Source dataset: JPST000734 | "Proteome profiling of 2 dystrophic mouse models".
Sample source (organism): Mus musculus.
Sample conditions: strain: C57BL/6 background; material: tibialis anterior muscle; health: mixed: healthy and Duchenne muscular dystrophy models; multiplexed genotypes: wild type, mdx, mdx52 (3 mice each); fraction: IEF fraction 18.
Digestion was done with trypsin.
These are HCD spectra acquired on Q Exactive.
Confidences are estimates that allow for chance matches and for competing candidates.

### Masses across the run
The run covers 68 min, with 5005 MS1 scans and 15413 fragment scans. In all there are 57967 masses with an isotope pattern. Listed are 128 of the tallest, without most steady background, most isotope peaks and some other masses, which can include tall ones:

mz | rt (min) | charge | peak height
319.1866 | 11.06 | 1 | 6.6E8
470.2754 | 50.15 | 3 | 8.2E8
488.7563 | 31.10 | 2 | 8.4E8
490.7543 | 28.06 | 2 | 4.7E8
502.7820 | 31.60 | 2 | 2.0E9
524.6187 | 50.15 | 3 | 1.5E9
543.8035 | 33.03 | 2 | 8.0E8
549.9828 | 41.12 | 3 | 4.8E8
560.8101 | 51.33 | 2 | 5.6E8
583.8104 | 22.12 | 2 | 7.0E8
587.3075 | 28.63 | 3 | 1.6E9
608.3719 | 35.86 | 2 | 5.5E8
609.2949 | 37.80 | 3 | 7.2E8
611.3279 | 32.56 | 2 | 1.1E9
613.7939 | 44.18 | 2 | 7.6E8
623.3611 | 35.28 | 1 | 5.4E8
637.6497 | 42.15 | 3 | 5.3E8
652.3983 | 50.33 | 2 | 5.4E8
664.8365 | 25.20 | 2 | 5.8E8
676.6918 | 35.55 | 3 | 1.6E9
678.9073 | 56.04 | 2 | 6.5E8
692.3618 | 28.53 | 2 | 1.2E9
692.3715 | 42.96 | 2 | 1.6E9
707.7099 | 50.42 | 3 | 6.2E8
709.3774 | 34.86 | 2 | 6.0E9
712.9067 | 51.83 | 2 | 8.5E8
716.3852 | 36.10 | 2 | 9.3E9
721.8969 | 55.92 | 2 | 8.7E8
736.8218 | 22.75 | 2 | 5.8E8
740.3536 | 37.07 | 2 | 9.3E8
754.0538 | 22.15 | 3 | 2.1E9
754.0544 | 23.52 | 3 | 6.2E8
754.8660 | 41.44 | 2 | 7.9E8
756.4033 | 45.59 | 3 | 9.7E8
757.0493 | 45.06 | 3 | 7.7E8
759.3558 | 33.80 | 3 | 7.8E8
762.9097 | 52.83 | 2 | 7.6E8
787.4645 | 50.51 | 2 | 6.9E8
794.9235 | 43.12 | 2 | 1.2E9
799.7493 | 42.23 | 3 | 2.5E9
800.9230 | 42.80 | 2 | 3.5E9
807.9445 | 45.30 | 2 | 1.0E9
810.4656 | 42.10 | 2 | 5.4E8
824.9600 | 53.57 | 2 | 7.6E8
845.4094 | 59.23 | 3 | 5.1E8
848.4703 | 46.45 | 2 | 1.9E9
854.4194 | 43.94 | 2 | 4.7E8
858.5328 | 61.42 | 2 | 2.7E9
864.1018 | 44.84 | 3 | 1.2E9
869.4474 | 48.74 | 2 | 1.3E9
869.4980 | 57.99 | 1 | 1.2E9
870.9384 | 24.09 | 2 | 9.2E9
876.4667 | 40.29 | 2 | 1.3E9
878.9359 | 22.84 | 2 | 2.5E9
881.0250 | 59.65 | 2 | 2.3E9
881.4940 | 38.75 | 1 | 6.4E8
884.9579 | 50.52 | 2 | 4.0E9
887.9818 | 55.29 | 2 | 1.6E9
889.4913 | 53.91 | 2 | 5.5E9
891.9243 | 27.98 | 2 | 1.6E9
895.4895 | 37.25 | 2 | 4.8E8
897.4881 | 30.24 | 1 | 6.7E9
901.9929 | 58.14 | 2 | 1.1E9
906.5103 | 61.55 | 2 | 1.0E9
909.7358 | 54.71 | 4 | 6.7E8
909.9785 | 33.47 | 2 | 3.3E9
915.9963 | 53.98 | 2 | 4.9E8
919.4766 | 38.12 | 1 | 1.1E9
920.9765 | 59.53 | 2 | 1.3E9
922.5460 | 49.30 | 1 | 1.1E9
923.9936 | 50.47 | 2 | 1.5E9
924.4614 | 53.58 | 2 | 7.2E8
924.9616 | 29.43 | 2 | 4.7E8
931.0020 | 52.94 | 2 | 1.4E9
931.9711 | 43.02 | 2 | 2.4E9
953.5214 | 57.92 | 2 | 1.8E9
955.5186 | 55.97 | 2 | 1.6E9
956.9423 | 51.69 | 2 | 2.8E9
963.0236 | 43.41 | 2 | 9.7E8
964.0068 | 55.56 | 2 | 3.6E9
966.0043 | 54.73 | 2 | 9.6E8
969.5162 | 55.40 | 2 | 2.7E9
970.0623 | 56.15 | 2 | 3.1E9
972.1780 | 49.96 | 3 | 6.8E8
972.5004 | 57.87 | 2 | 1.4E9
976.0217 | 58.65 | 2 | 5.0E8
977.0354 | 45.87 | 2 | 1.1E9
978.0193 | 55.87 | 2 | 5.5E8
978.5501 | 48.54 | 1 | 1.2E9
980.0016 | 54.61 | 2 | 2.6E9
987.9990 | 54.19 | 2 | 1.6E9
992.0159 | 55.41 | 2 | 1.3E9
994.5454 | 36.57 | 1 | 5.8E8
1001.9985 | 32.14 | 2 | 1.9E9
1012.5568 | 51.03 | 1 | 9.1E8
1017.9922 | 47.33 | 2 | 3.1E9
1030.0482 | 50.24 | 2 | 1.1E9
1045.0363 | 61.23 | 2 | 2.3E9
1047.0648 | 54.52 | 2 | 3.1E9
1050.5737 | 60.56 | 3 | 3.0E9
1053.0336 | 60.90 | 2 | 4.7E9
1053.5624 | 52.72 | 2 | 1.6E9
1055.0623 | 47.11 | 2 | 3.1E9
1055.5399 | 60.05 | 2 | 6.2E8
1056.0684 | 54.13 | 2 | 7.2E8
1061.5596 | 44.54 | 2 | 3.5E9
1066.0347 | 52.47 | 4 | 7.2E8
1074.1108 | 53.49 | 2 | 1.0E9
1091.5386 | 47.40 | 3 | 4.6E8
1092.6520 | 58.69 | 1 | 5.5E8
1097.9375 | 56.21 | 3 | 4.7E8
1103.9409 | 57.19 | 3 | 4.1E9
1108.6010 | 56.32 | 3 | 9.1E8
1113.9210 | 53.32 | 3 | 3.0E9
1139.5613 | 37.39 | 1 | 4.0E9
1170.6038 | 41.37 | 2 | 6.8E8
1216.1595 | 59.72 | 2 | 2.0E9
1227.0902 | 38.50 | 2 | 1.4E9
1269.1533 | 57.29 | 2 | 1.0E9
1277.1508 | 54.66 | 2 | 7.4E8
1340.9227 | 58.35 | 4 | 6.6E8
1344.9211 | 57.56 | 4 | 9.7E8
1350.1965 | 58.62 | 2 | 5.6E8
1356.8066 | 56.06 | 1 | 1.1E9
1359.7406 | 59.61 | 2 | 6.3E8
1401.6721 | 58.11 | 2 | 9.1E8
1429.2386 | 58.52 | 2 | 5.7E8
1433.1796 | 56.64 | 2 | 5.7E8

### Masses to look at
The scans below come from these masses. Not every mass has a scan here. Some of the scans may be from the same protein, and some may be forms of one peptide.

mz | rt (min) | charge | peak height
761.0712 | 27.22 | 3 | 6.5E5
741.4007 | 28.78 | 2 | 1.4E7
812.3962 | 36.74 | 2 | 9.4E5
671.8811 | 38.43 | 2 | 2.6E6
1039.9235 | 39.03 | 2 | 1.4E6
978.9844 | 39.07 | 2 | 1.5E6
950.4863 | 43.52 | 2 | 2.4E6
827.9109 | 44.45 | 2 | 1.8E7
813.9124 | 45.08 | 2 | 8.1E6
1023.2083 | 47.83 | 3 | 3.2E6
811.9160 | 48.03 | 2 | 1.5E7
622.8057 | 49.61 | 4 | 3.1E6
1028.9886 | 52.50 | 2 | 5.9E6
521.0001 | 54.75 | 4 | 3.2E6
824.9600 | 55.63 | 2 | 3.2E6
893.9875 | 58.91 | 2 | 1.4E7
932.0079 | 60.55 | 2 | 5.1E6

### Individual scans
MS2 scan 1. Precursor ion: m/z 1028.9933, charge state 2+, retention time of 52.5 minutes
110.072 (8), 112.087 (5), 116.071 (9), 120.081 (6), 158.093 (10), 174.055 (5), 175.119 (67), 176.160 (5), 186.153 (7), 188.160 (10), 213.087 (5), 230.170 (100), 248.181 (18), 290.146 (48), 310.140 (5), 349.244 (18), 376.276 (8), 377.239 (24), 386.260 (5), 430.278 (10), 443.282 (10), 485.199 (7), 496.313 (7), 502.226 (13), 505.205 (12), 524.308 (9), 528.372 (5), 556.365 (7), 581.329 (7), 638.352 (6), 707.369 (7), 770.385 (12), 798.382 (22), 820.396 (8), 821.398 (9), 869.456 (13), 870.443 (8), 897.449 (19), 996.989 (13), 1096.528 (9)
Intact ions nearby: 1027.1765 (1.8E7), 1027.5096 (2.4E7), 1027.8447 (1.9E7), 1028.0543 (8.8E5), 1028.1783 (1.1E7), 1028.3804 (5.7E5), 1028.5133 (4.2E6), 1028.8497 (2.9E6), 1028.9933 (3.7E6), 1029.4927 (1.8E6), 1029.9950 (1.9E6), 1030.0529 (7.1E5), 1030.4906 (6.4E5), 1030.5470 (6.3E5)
Possible sequences:
1) [TMT6plex]-FFGGC[Carbamidomethyl]VPEM[Oxidation]ALTPDDR, 99%
Fragment matches:
mz,ion
175.119,y_1 +R
290.146,y_2 +D
502.226,y_4 +PD
377.239,b_1 +[TMT6plex]-F
524.308,b_2 +F
581.329,b_3 +G
638.352,b_4 +G
798.382,b_5 +C[Carbamidomethyl]
897.449,b_6 +V
158.093,y_1-NH3
485.199,y_4-NH3
1096.528,y_10-CH4SO
349.244,a_1
496.313,a_2
770.385,a_5
869.456,a_6
996.989,parent-CH4SO^2
213.087,internal PD
112.087,imm R-NH3
120.081,imm F
230.170,cleaved tag

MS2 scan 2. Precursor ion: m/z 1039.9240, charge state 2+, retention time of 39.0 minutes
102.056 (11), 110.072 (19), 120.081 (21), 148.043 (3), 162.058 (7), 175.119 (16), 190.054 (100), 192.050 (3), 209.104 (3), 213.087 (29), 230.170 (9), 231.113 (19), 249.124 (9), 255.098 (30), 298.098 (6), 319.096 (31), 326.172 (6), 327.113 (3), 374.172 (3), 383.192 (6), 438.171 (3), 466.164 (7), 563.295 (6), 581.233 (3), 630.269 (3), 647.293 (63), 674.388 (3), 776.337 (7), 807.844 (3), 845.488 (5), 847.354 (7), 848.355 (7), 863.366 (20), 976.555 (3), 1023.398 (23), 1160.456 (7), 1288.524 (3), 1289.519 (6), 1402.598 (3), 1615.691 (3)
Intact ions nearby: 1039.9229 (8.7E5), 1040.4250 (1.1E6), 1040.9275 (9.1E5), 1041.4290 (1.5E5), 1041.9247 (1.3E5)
Possible sequences:
1) [Acetyl]-M[Oxidation]EFPDLGAHC[Carbamidomethyl]SEPSC[Carbamidomethyl]QR, 99%
Fragment matches:
mz,ion
175.119,y_1 +R
647.293,y_5
776.337,y_6 +E
863.366,y_7 +S
1023.398,y_8 +C[Carbamidomethyl]
1160.456,y_9 +H
1288.524,y_11 +GA
190.054,b_1 +[Acetyl]-M[Oxidation]
319.096,b_2 +E
466.164,b_3 +F
848.355,b_7
630.269,y_5-NH3
255.098,b_2-CH4SO
162.058,a_1
438.171,a_3
209.104,internal AH
213.087,internal PD
298.098,internal HC[Carbamidomethyl]
326.172,internal PDL
374.172,internal EFP
383.192,internal PDLG
102.056,imm E
110.072,imm H
120.081,imm F

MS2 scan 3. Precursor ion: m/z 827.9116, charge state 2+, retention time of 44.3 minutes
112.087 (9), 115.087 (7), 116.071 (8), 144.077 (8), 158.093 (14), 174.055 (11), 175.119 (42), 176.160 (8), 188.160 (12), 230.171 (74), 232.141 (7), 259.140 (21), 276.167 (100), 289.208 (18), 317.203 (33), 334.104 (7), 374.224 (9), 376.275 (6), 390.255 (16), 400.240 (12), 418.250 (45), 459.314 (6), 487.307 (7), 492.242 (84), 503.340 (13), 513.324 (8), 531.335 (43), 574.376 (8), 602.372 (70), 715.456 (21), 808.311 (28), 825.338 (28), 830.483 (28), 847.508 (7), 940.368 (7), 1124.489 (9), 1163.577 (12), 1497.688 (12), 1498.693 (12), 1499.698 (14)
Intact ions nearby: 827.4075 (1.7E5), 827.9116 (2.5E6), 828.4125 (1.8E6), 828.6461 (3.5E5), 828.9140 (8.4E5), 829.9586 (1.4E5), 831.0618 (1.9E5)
Possible sequences:
1) [TMT6plex]-STLAIDW[Dioxidation]DSETR, 90%
Fragment matches:
mz,ion
175.119,y_1 +R
276.167,y_2 +T
492.242,y_4 +SE
825.338,y_6 +W[Dioxidation]D
940.368,y_7 +D
1124.489,y_9 +AI
317.203,b_1 +[TMT6plex]-S
418.250,b_2 +T
531.335,b_3 +L
602.372,b_4 +A
715.456,b_5 +I
830.483,b_6 +D
1163.577,b_8 +W[Dioxidation]D
158.093,y_1-NH3
259.140,y_2-NH3
808.311,y_6-NH3
400.240,b_2-H2O
513.324,b_3-H2O
289.208,a_1
390.255,a_2
503.340,a_3
574.376,a_4
334.104,internal DW[Dioxidation]
112.087,imm R-NH3
230.171,cleaved tag

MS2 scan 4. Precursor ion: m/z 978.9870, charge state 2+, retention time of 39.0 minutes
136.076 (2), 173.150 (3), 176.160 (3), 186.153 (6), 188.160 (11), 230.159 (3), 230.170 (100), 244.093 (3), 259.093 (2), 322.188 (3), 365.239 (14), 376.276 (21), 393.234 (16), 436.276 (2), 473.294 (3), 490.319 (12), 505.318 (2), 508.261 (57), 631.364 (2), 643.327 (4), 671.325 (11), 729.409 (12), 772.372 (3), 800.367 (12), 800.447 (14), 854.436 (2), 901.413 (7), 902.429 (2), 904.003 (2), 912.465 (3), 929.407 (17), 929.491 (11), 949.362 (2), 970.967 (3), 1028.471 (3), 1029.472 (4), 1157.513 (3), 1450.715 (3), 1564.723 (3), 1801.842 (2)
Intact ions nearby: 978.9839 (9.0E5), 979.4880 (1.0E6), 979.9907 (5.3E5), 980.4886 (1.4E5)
Possible sequences:
1) [TMT6plex]-YDYEEVEAE[Dehydrated]GANK[TMT6plex], 85%
2) something unlisted, 15%
Fragment matches:
mz,ion
376.276,y_1 +K[TMT6plex]
490.319,y_2 +N
729.409,y_5 +E[Dehydrated]GA
800.447,y_6 +A
929.491,y_7 +E
1564.723,y_12
393.234,b_1 +[TMT6plex]-Y
508.261,b_2 +D
671.325,b_3 +Y
800.367,b_4 +E
929.407,b_5 +E
1028.471,b_6 +V
1157.513,b_7 +E
473.294,y_2-NH3
912.465,y_7-NH3
365.239,a_1
643.327,a_3
772.372,a_4
901.413,a_5
259.093,internal EE
136.076,imm Y
230.170,cleaved tag

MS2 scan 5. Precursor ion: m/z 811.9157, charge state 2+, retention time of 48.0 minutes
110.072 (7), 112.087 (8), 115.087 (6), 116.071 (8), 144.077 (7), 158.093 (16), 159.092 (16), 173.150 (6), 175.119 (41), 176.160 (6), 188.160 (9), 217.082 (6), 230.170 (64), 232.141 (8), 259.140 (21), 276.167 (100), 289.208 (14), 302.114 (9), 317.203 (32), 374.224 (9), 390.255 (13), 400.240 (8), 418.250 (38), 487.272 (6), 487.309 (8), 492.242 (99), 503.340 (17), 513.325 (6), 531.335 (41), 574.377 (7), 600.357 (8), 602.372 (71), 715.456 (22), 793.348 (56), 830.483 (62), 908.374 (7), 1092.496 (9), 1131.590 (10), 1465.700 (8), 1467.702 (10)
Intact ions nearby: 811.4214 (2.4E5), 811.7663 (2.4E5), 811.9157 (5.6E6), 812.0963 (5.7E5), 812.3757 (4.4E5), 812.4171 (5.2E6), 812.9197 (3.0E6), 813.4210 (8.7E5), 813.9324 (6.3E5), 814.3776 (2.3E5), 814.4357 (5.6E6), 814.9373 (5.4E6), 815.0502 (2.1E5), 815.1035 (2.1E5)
Relative to scan 3, the neutral mass is about 31.99 Da lighter. Recurring here: scan 3's b_2, b_3, b_4, b_5, b_6, y_1, y_2 and y_4. Shifted by that mass: that scan's b_8 to 1131.590, y_6 to 793.348, y_7 to 908.374, y_9 to 1092.496.
Possible sequences:
1) [TMT6plex]-STLAIDWDSETR, 99%
Fragment matches:
mz,ion
175.119,y_1 +R
276.167,y_2 +T
492.242,y_4 +SE
793.348,y_6 +WD
908.374,y_7 +D
1092.496,y_9 +AI
317.203,b_1 +[TMT6plex]-S
418.250,b_2 +T
531.335,b_3 +L
602.372,b_4 +A
715.456,b_5 +I
830.483,b_6 +D
1131.590,b_8 +WD
158.093,y_1-NH3
259.140,y_2-NH3
400.240,b_2-H2O
513.325,b_3-H2O
289.208,a_1
390.255,a_2
503.340,a_3
574.377,a_4
217.082,internal SE
302.114,internal DW
112.087,imm R-NH3
159.092,imm W
230.170,cleaved tag

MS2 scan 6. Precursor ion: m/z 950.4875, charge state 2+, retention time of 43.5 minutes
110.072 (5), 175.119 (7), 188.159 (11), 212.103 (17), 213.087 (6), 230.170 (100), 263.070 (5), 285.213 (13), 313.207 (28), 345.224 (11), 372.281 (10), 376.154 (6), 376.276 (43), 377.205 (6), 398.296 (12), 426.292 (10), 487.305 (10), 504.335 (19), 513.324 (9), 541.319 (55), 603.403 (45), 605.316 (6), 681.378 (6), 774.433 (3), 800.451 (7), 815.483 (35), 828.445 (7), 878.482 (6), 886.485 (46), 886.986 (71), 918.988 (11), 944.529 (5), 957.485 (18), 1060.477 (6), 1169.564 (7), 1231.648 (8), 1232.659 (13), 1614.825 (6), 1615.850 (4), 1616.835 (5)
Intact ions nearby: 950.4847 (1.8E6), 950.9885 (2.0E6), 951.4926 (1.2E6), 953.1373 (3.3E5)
Possible sequences:
1) [TMT6plex]-M[Oxidation]IDM[Oxidation]GFEPDVQK[TMT6plex], 99%
Fragment matches:
mz,ion
376.276,y_1 +K[TMT6plex]
504.335,y_2 +Q
603.403,y_3 +V
815.483,y_5 +PD
944.529,y_6 +E
377.205,b_1 +[TMT6plex]-M[Oxidation]
605.316,b_3 +ID
487.305,y_2-NH3
1231.648,y_9-CH4SO
426.292,b_2-CH4SO
541.319,b_3-CH4SO
376.154,internal IDM[Oxidation]
230.170,cleaved tag

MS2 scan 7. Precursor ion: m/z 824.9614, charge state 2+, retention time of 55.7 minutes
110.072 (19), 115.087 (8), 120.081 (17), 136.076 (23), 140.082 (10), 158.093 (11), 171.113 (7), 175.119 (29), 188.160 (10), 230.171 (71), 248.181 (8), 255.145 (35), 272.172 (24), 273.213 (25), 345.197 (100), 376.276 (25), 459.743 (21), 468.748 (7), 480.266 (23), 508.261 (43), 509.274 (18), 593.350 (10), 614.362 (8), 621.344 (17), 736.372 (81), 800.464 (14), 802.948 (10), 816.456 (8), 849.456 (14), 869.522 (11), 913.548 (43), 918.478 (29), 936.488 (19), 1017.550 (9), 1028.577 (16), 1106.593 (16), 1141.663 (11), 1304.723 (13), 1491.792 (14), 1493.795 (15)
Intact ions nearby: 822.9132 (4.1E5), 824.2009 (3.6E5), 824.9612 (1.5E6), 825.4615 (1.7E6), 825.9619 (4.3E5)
Possible sequences:
1) [TMT6plex]-DYIDISVAVATPR, 99%
Fragment matches:
mz,ion
175.119,y_1 +R
272.172,y_2 +P
614.362,y_6
800.464,y_8 +SV
913.548,y_9 +I
1028.577,y_10 +D
1141.663,y_11 +I
1304.723,y_12 +Y
345.197,b_1 +[TMT6plex]-D
508.261,b_2 +Y
621.344,b_3 +I
736.372,b_4 +D
849.456,b_5 +I
936.488,b_6 +S
1106.593,b_8 +VA
158.093,y_1-NH3
255.145,y_2-NH3
918.478,b_6-H2O
1017.550,b_7-H2O
480.266,a_2
593.350,a_3
171.113,internal VA
136.076,imm Y
230.171,cleaved tag

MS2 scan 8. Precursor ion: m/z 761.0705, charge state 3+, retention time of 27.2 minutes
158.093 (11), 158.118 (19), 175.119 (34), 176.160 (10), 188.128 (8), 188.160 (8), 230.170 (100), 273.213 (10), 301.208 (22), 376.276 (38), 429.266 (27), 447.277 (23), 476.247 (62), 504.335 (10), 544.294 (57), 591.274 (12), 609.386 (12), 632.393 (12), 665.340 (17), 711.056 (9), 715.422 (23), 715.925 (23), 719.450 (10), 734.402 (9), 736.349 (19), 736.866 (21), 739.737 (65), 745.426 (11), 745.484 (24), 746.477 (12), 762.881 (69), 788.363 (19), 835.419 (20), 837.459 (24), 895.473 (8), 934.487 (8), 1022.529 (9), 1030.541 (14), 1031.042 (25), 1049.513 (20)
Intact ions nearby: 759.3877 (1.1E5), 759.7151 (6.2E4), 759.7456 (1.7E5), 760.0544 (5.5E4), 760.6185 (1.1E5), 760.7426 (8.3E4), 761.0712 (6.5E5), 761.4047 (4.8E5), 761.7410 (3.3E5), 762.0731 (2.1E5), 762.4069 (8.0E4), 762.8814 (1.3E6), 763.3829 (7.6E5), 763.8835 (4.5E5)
Possible sequences:
1) [TMT6plex]-AQN[Deamidated]EDM[Oxidation]EK[TMT6plex]DLQQK[TMT6plex], 98%
Fragment matches:
mz,ion
376.276,y_1 +K[TMT6plex]
504.335,y_2 +Q
632.393,y_3 +Q
745.484,y_4 +L
609.386,y_6^2 +K[TMT6plex]D
301.208,b_1 +[TMT6plex]-A
429.266,b_2 +Q
544.294,b_3 +N[Deamidated]
788.363,b_5 +ED
273.213,a_1
739.737,parent-CH4SO^3
715.422,internal EK[TMT6plex]DL
230.170,cleaved tag

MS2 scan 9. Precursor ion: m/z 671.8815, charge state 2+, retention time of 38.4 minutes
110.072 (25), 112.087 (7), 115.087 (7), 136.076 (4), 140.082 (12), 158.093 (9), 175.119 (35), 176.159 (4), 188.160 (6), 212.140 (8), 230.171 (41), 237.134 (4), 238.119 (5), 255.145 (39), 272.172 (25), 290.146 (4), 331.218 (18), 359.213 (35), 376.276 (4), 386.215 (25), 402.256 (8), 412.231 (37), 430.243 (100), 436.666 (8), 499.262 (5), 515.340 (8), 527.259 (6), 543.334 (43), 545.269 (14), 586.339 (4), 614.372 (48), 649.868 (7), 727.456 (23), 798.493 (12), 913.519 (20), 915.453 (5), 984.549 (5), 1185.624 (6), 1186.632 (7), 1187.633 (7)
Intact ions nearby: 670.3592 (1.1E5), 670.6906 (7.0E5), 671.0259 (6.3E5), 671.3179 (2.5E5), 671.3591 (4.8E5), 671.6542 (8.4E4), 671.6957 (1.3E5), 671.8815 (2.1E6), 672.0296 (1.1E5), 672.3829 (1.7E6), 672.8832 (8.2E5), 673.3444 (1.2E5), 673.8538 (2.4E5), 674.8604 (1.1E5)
Possible sequences:
1) [TMT6plex]-EALALAN[Deamidated]GTPR, 95%
Fragment matches:
mz,ion
175.119,y_1 +R
272.172,y_2 +P
545.269,y_5 +N[Deamidated]GT
984.549,y_10
359.213,b_1 +[TMT6plex]-E
543.334,b_3 +AL
614.372,b_4 +A
727.456,b_5 +L
798.493,b_6 +A
913.519,b_7 +N[Deamidated]
158.093,y_1-NH3
255.145,y_2-NH3
412.231,y_4-H2O
527.259,y_5-H2O
331.218,a_1
402.256,a_2
515.340,a_3
112.087,imm R-NH3
230.171,cleaved tag

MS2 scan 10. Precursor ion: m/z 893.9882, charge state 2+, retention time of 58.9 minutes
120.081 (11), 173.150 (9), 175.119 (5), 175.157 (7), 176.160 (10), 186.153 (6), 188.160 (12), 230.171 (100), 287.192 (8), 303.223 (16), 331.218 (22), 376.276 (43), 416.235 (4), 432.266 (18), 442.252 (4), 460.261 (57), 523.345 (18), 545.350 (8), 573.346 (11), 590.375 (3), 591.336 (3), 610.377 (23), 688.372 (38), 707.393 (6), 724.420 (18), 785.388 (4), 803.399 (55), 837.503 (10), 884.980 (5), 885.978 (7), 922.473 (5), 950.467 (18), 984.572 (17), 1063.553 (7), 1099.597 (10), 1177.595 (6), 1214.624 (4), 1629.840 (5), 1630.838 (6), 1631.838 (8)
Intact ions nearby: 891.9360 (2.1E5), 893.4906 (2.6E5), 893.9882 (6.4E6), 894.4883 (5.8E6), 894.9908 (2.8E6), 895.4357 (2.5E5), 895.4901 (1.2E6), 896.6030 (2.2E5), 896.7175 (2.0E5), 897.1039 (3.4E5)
Possible sequences:
1) [TMT6plex]-TEIDDFLNSFK[TMT6plex], 99%
Fragment matches:
mz,ion
376.276,y_1 +K[TMT6plex]
523.345,y_2 +F
610.377,y_3 +S
724.420,y_4 +N
837.503,y_5 +L
984.572,y_6 +F
1099.597,y_7 +D
1214.624,y_8 +D
331.218,b_1 +[TMT6plex]-T
460.261,b_2 +E
573.346,b_3 +I
688.372,b_4 +D
803.399,b_5 +D
950.467,b_6 +F
1063.553,b_7 +L
1177.595,b_8 +N
707.393,y_4-NH3
442.252,b_2-H2O
785.388,b_5-H2O
303.223,a_1
432.266,a_2
545.350,a_3
922.473,a_6
884.980,parent-H2O^2
120.081,imm F
230.171,cleaved tag

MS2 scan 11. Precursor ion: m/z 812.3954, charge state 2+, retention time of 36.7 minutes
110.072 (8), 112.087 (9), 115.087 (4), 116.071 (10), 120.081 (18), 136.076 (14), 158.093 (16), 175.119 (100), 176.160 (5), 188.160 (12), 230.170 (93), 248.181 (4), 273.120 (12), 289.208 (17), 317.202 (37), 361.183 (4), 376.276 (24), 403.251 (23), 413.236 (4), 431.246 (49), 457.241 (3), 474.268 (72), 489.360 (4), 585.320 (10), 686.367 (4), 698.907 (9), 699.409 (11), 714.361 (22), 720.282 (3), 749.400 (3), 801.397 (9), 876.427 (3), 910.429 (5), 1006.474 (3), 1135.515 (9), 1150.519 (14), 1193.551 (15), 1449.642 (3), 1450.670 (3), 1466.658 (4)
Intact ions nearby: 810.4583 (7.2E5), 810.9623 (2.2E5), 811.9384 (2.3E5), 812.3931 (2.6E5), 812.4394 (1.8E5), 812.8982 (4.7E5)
Possible sequences:
1) [TMT6plex]-SNPGESSFDLADR, 99%
Fragment matches:
mz,ion
175.119,y_1 +R
361.183,y_3 +AD
474.268,y_4 +L
910.429,y_8
1193.551,y_11 +PGE
317.202,b_1 +[TMT6plex]-S
431.246,b_2 +N
585.320,b_4 +PG
714.361,b_5 +E
801.397,b_6 +S
1150.519,b_9 +SFD
158.093,y_1-NH3
273.120,y_2-NH3
457.241,y_4-NH3
413.236,b_2-H2O
289.208,a_1
403.251,a_2
686.367,a_5
112.087,imm R-NH3
120.081,imm F
230.170,cleaved tag

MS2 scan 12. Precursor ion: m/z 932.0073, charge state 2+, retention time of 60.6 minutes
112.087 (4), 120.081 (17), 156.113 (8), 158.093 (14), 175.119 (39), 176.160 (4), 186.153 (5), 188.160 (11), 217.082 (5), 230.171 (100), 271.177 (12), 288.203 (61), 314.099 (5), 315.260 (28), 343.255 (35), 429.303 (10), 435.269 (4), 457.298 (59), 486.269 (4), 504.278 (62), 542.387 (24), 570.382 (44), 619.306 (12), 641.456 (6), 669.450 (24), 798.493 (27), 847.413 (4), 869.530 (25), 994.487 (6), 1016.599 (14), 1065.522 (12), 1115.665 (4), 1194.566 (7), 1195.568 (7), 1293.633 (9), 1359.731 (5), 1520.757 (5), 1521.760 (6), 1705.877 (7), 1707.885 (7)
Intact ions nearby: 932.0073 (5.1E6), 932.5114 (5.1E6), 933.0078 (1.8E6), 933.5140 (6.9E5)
Possible sequences:
1) [TMT6plex]-LNLVEAFVEDSELR, 99%
Fragment matches:
mz,ion
175.119,y_1 +R
288.203,y_2 +L
504.278,y_4 +SE
619.306,y_5 +D
847.413,y_7 +VE
994.487,y_8 +F
1065.522,y_9 +A
1194.566,y_10 +E
1293.633,y_11 +V
1520.757,y_13 +NL
343.255,b_1 +[TMT6plex]-L
457.298,b_2 +N
570.382,b_3 +L
669.450,b_4 +V
798.493,b_5 +E
869.530,b_6 +A
1016.599,b_7 +F
1115.665,b_8 +V
1359.731,b_10 +ED
158.093,y_1-NH3
271.177,y_2-NH3
486.269,y_4-H2O
315.260,a_1
429.303,a_2
542.387,a_3
641.456,a_4
217.082,internal SE
112.087,imm R-NH3
120.081,imm F
230.171,cleaved tag
1195.568,y_10 13C
1521.760,y_13 13C

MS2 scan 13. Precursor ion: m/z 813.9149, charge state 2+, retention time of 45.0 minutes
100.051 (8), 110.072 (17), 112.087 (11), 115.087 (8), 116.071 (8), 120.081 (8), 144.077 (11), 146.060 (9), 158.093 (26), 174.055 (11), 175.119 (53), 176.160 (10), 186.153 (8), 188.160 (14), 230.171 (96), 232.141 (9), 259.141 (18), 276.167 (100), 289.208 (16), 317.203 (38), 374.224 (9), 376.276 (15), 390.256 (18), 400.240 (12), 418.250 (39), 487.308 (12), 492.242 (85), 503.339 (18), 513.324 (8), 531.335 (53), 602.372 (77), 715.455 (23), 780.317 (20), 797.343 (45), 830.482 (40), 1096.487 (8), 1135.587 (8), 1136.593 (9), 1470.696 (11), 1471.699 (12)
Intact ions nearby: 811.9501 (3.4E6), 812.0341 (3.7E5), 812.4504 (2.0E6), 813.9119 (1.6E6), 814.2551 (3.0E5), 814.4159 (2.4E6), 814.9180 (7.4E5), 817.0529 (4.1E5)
Relative to scan 5, this peptide measures about 4.00 Da heavier. The peaks in common include that scan's b_2, b_3, b_4, b_5, b_6, y_1, y_2 and y_4. Moved by the same mass: that scan's b_8 to 1135.587, y_6 to 797.343, y_9 to 1096.487.
Possible sequences:
1) [TMT6plex]-STLAIDW[Trp->Kynurenin]DSETR, 90%
Fragment matches:
mz,ion
175.119,y_1 +R
276.167,y_2 +T
492.242,y_4 +SE
797.343,y_6 +W[Trp->Kynurenin]D
1096.487,y_9 +AID
317.203,b_1 +[TMT6plex]-S
418.250,b_2 +T
531.335,b_3 +L
602.372,b_4 +A
715.455,b_5 +I
830.482,b_6 +D
1135.587,b_8 +W[Trp->Kynurenin]D
158.093,y_1-NH3
259.141,y_2-NH3
780.317,y_6-NH3
400.240,b_2-H2O
513.324,b_3-H2O
289.208,a_1
390.256,a_2
503.339,a_3
112.087,imm R-NH3
230.171,cleaved tag
1136.593,b_8 13C

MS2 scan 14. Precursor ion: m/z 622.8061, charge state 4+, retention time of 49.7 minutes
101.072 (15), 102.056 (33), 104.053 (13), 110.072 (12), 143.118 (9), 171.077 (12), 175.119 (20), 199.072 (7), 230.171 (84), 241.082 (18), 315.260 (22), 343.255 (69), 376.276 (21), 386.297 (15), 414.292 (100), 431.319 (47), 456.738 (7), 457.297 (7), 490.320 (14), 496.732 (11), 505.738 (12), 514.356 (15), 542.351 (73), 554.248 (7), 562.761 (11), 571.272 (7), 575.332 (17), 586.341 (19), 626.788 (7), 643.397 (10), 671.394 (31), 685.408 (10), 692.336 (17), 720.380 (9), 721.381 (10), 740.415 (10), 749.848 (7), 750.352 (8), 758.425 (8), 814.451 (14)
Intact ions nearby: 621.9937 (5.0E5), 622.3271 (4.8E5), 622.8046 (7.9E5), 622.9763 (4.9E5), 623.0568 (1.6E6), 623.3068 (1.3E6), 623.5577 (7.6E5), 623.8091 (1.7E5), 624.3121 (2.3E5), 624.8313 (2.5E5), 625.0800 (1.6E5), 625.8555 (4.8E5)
Possible sequences: unidentified

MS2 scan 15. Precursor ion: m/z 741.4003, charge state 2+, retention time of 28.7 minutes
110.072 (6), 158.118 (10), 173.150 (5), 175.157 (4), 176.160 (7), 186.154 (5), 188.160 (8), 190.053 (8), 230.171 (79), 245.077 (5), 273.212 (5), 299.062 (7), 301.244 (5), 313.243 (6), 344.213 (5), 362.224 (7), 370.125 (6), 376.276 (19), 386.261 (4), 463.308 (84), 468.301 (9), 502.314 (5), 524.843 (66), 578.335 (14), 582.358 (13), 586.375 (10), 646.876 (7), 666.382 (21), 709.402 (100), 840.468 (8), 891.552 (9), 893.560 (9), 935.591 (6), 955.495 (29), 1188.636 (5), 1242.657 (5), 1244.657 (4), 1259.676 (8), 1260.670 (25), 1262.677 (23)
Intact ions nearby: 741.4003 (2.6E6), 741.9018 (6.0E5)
Possible sequences:
1) [Acetyl]-M[Oxidation]EDIK[TMT6plex]DSK[TMT6plex], 99%
Fragment matches:
mz,ion
376.276,y_1 +K[TMT6plex]
463.308,y_2 +S
578.335,y_3 +D
935.591,y_4 +K[TMT6plex]
468.301,y_4^2
524.843,y_5^2 +I
582.358,y_6^2 +D
646.876,y_7^2 +E
190.053,b_1 +[Acetyl]-M[Oxidation]
370.125,b_3-CH4SO
840.468,b_5-CH4SO
955.495,b_6-CH4SO
709.402,parent-CH4SO^2
586.375,internal DIK[TMT6plex]
230.171,cleaved tag

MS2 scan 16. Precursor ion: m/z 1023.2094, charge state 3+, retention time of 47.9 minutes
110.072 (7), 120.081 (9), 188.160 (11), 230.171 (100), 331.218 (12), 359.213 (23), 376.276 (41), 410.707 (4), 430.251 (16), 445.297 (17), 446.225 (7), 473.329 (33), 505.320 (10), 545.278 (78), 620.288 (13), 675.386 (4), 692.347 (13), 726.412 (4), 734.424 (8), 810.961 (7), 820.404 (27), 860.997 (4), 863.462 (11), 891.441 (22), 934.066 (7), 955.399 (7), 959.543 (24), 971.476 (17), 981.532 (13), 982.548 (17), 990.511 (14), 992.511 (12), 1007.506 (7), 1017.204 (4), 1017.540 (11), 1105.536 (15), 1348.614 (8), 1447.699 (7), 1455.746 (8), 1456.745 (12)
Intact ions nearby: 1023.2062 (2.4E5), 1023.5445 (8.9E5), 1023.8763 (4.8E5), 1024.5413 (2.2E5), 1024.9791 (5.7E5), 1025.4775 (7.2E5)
Possible sequences:
1) [TMT6plex]-EADFQAVDNEVGLTK[TMT6plex]EETQEK[TMT6plex], 99%
Fragment matches:
mz,ion
376.276,y_1 +K[TMT6plex]
505.320,y_2 +E
734.424,y_4 +TQ
863.462,y_5 +E
992.511,y_6 +E
675.386,y_7^2 +K[TMT6plex]
810.961,y_10^2 +GLT
359.213,b_1 +[TMT6plex]-E
430.251,b_2 +A
545.278,b_3 +D
692.347,b_4 +F
820.404,b_5 +Q
891.441,b_6 +A
990.511,b_7 +V
1105.536,b_8 +D
1348.614,b_10 +NE
1447.699,b_11 +V
331.218,a_1
1017.204,parent-H2O^3
1017.540,parent-NH3^3
120.081,imm F
230.171,cleaved tag

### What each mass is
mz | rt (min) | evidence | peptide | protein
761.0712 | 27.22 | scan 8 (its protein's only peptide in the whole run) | [TMT6plex]-AQN[Deamidated]EDM[Oxidation]EK[TMT6plex]DLQQK[TMT6plex] | Lama2 (rests on one peptide)
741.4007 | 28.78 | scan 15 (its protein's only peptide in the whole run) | [Acetyl]-M[Oxidation]EDIK[TMT6plex]DSK[TMT6plex] | Entpd1 (rests on one peptide)
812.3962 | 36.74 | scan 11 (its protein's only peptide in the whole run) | [TMT6plex]-SNPGESSFDLADR | Sod3 (rests on one peptide)
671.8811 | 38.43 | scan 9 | [TMT6plex]-EALALAN[Deamidated]GTPR | Aldh16a1
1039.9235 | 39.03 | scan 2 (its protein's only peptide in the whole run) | [Acetyl]-M[Oxidation]EFPDLGAHC[Carbamidomethyl]SEPSC[Carbamidomethyl]QR | Zfand2b (rests on one peptide)
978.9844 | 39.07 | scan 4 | [TMT6plex]-YDYEEVEAE[Dehydrated]GANK[TMT6plex] | Pgm1
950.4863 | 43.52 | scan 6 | [TMT6plex]-M[Oxidation]IDM[Oxidation]GFEPDVQK[TMT6plex] | Ddx23
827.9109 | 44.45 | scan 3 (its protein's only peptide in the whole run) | [TMT6plex]-STLAIDW[Dioxidation]DSETR | Usp4 (rests on one peptide)
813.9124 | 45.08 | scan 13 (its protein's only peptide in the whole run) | [TMT6plex]-STLAIDW[Trp->Kynurenin]DSETR | Usp4 (rests on one peptide)
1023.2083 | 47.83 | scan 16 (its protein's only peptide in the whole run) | [TMT6plex]-EADFQAVDNEVGLTK[TMT6plex]EETQEK[TMT6plex] | Slk (rests on one peptide)
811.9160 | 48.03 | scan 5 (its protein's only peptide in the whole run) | [TMT6plex]-STLAIDWDSETR | Usp4 (rests on one peptide)
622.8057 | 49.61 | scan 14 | unlabelled | -
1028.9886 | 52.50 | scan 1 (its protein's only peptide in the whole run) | [TMT6plex]-FFGGC[Carbamidomethyl]VPEM[Oxidation]ALTPDDR | Mars1 (rests on one peptide)
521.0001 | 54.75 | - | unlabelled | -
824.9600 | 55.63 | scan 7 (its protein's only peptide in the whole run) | [TMT6plex]-DYIDISVAVATPR | Dlst (rests on one peptide)
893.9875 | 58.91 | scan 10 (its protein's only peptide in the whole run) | [TMT6plex]-TEIDDFLNSFK[TMT6plex] | Vps37a (rests on one peptide)
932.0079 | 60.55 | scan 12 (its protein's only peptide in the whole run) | [TMT6plex]-LNLVEAFVEDSELR | Msh2 (rests on one peptide)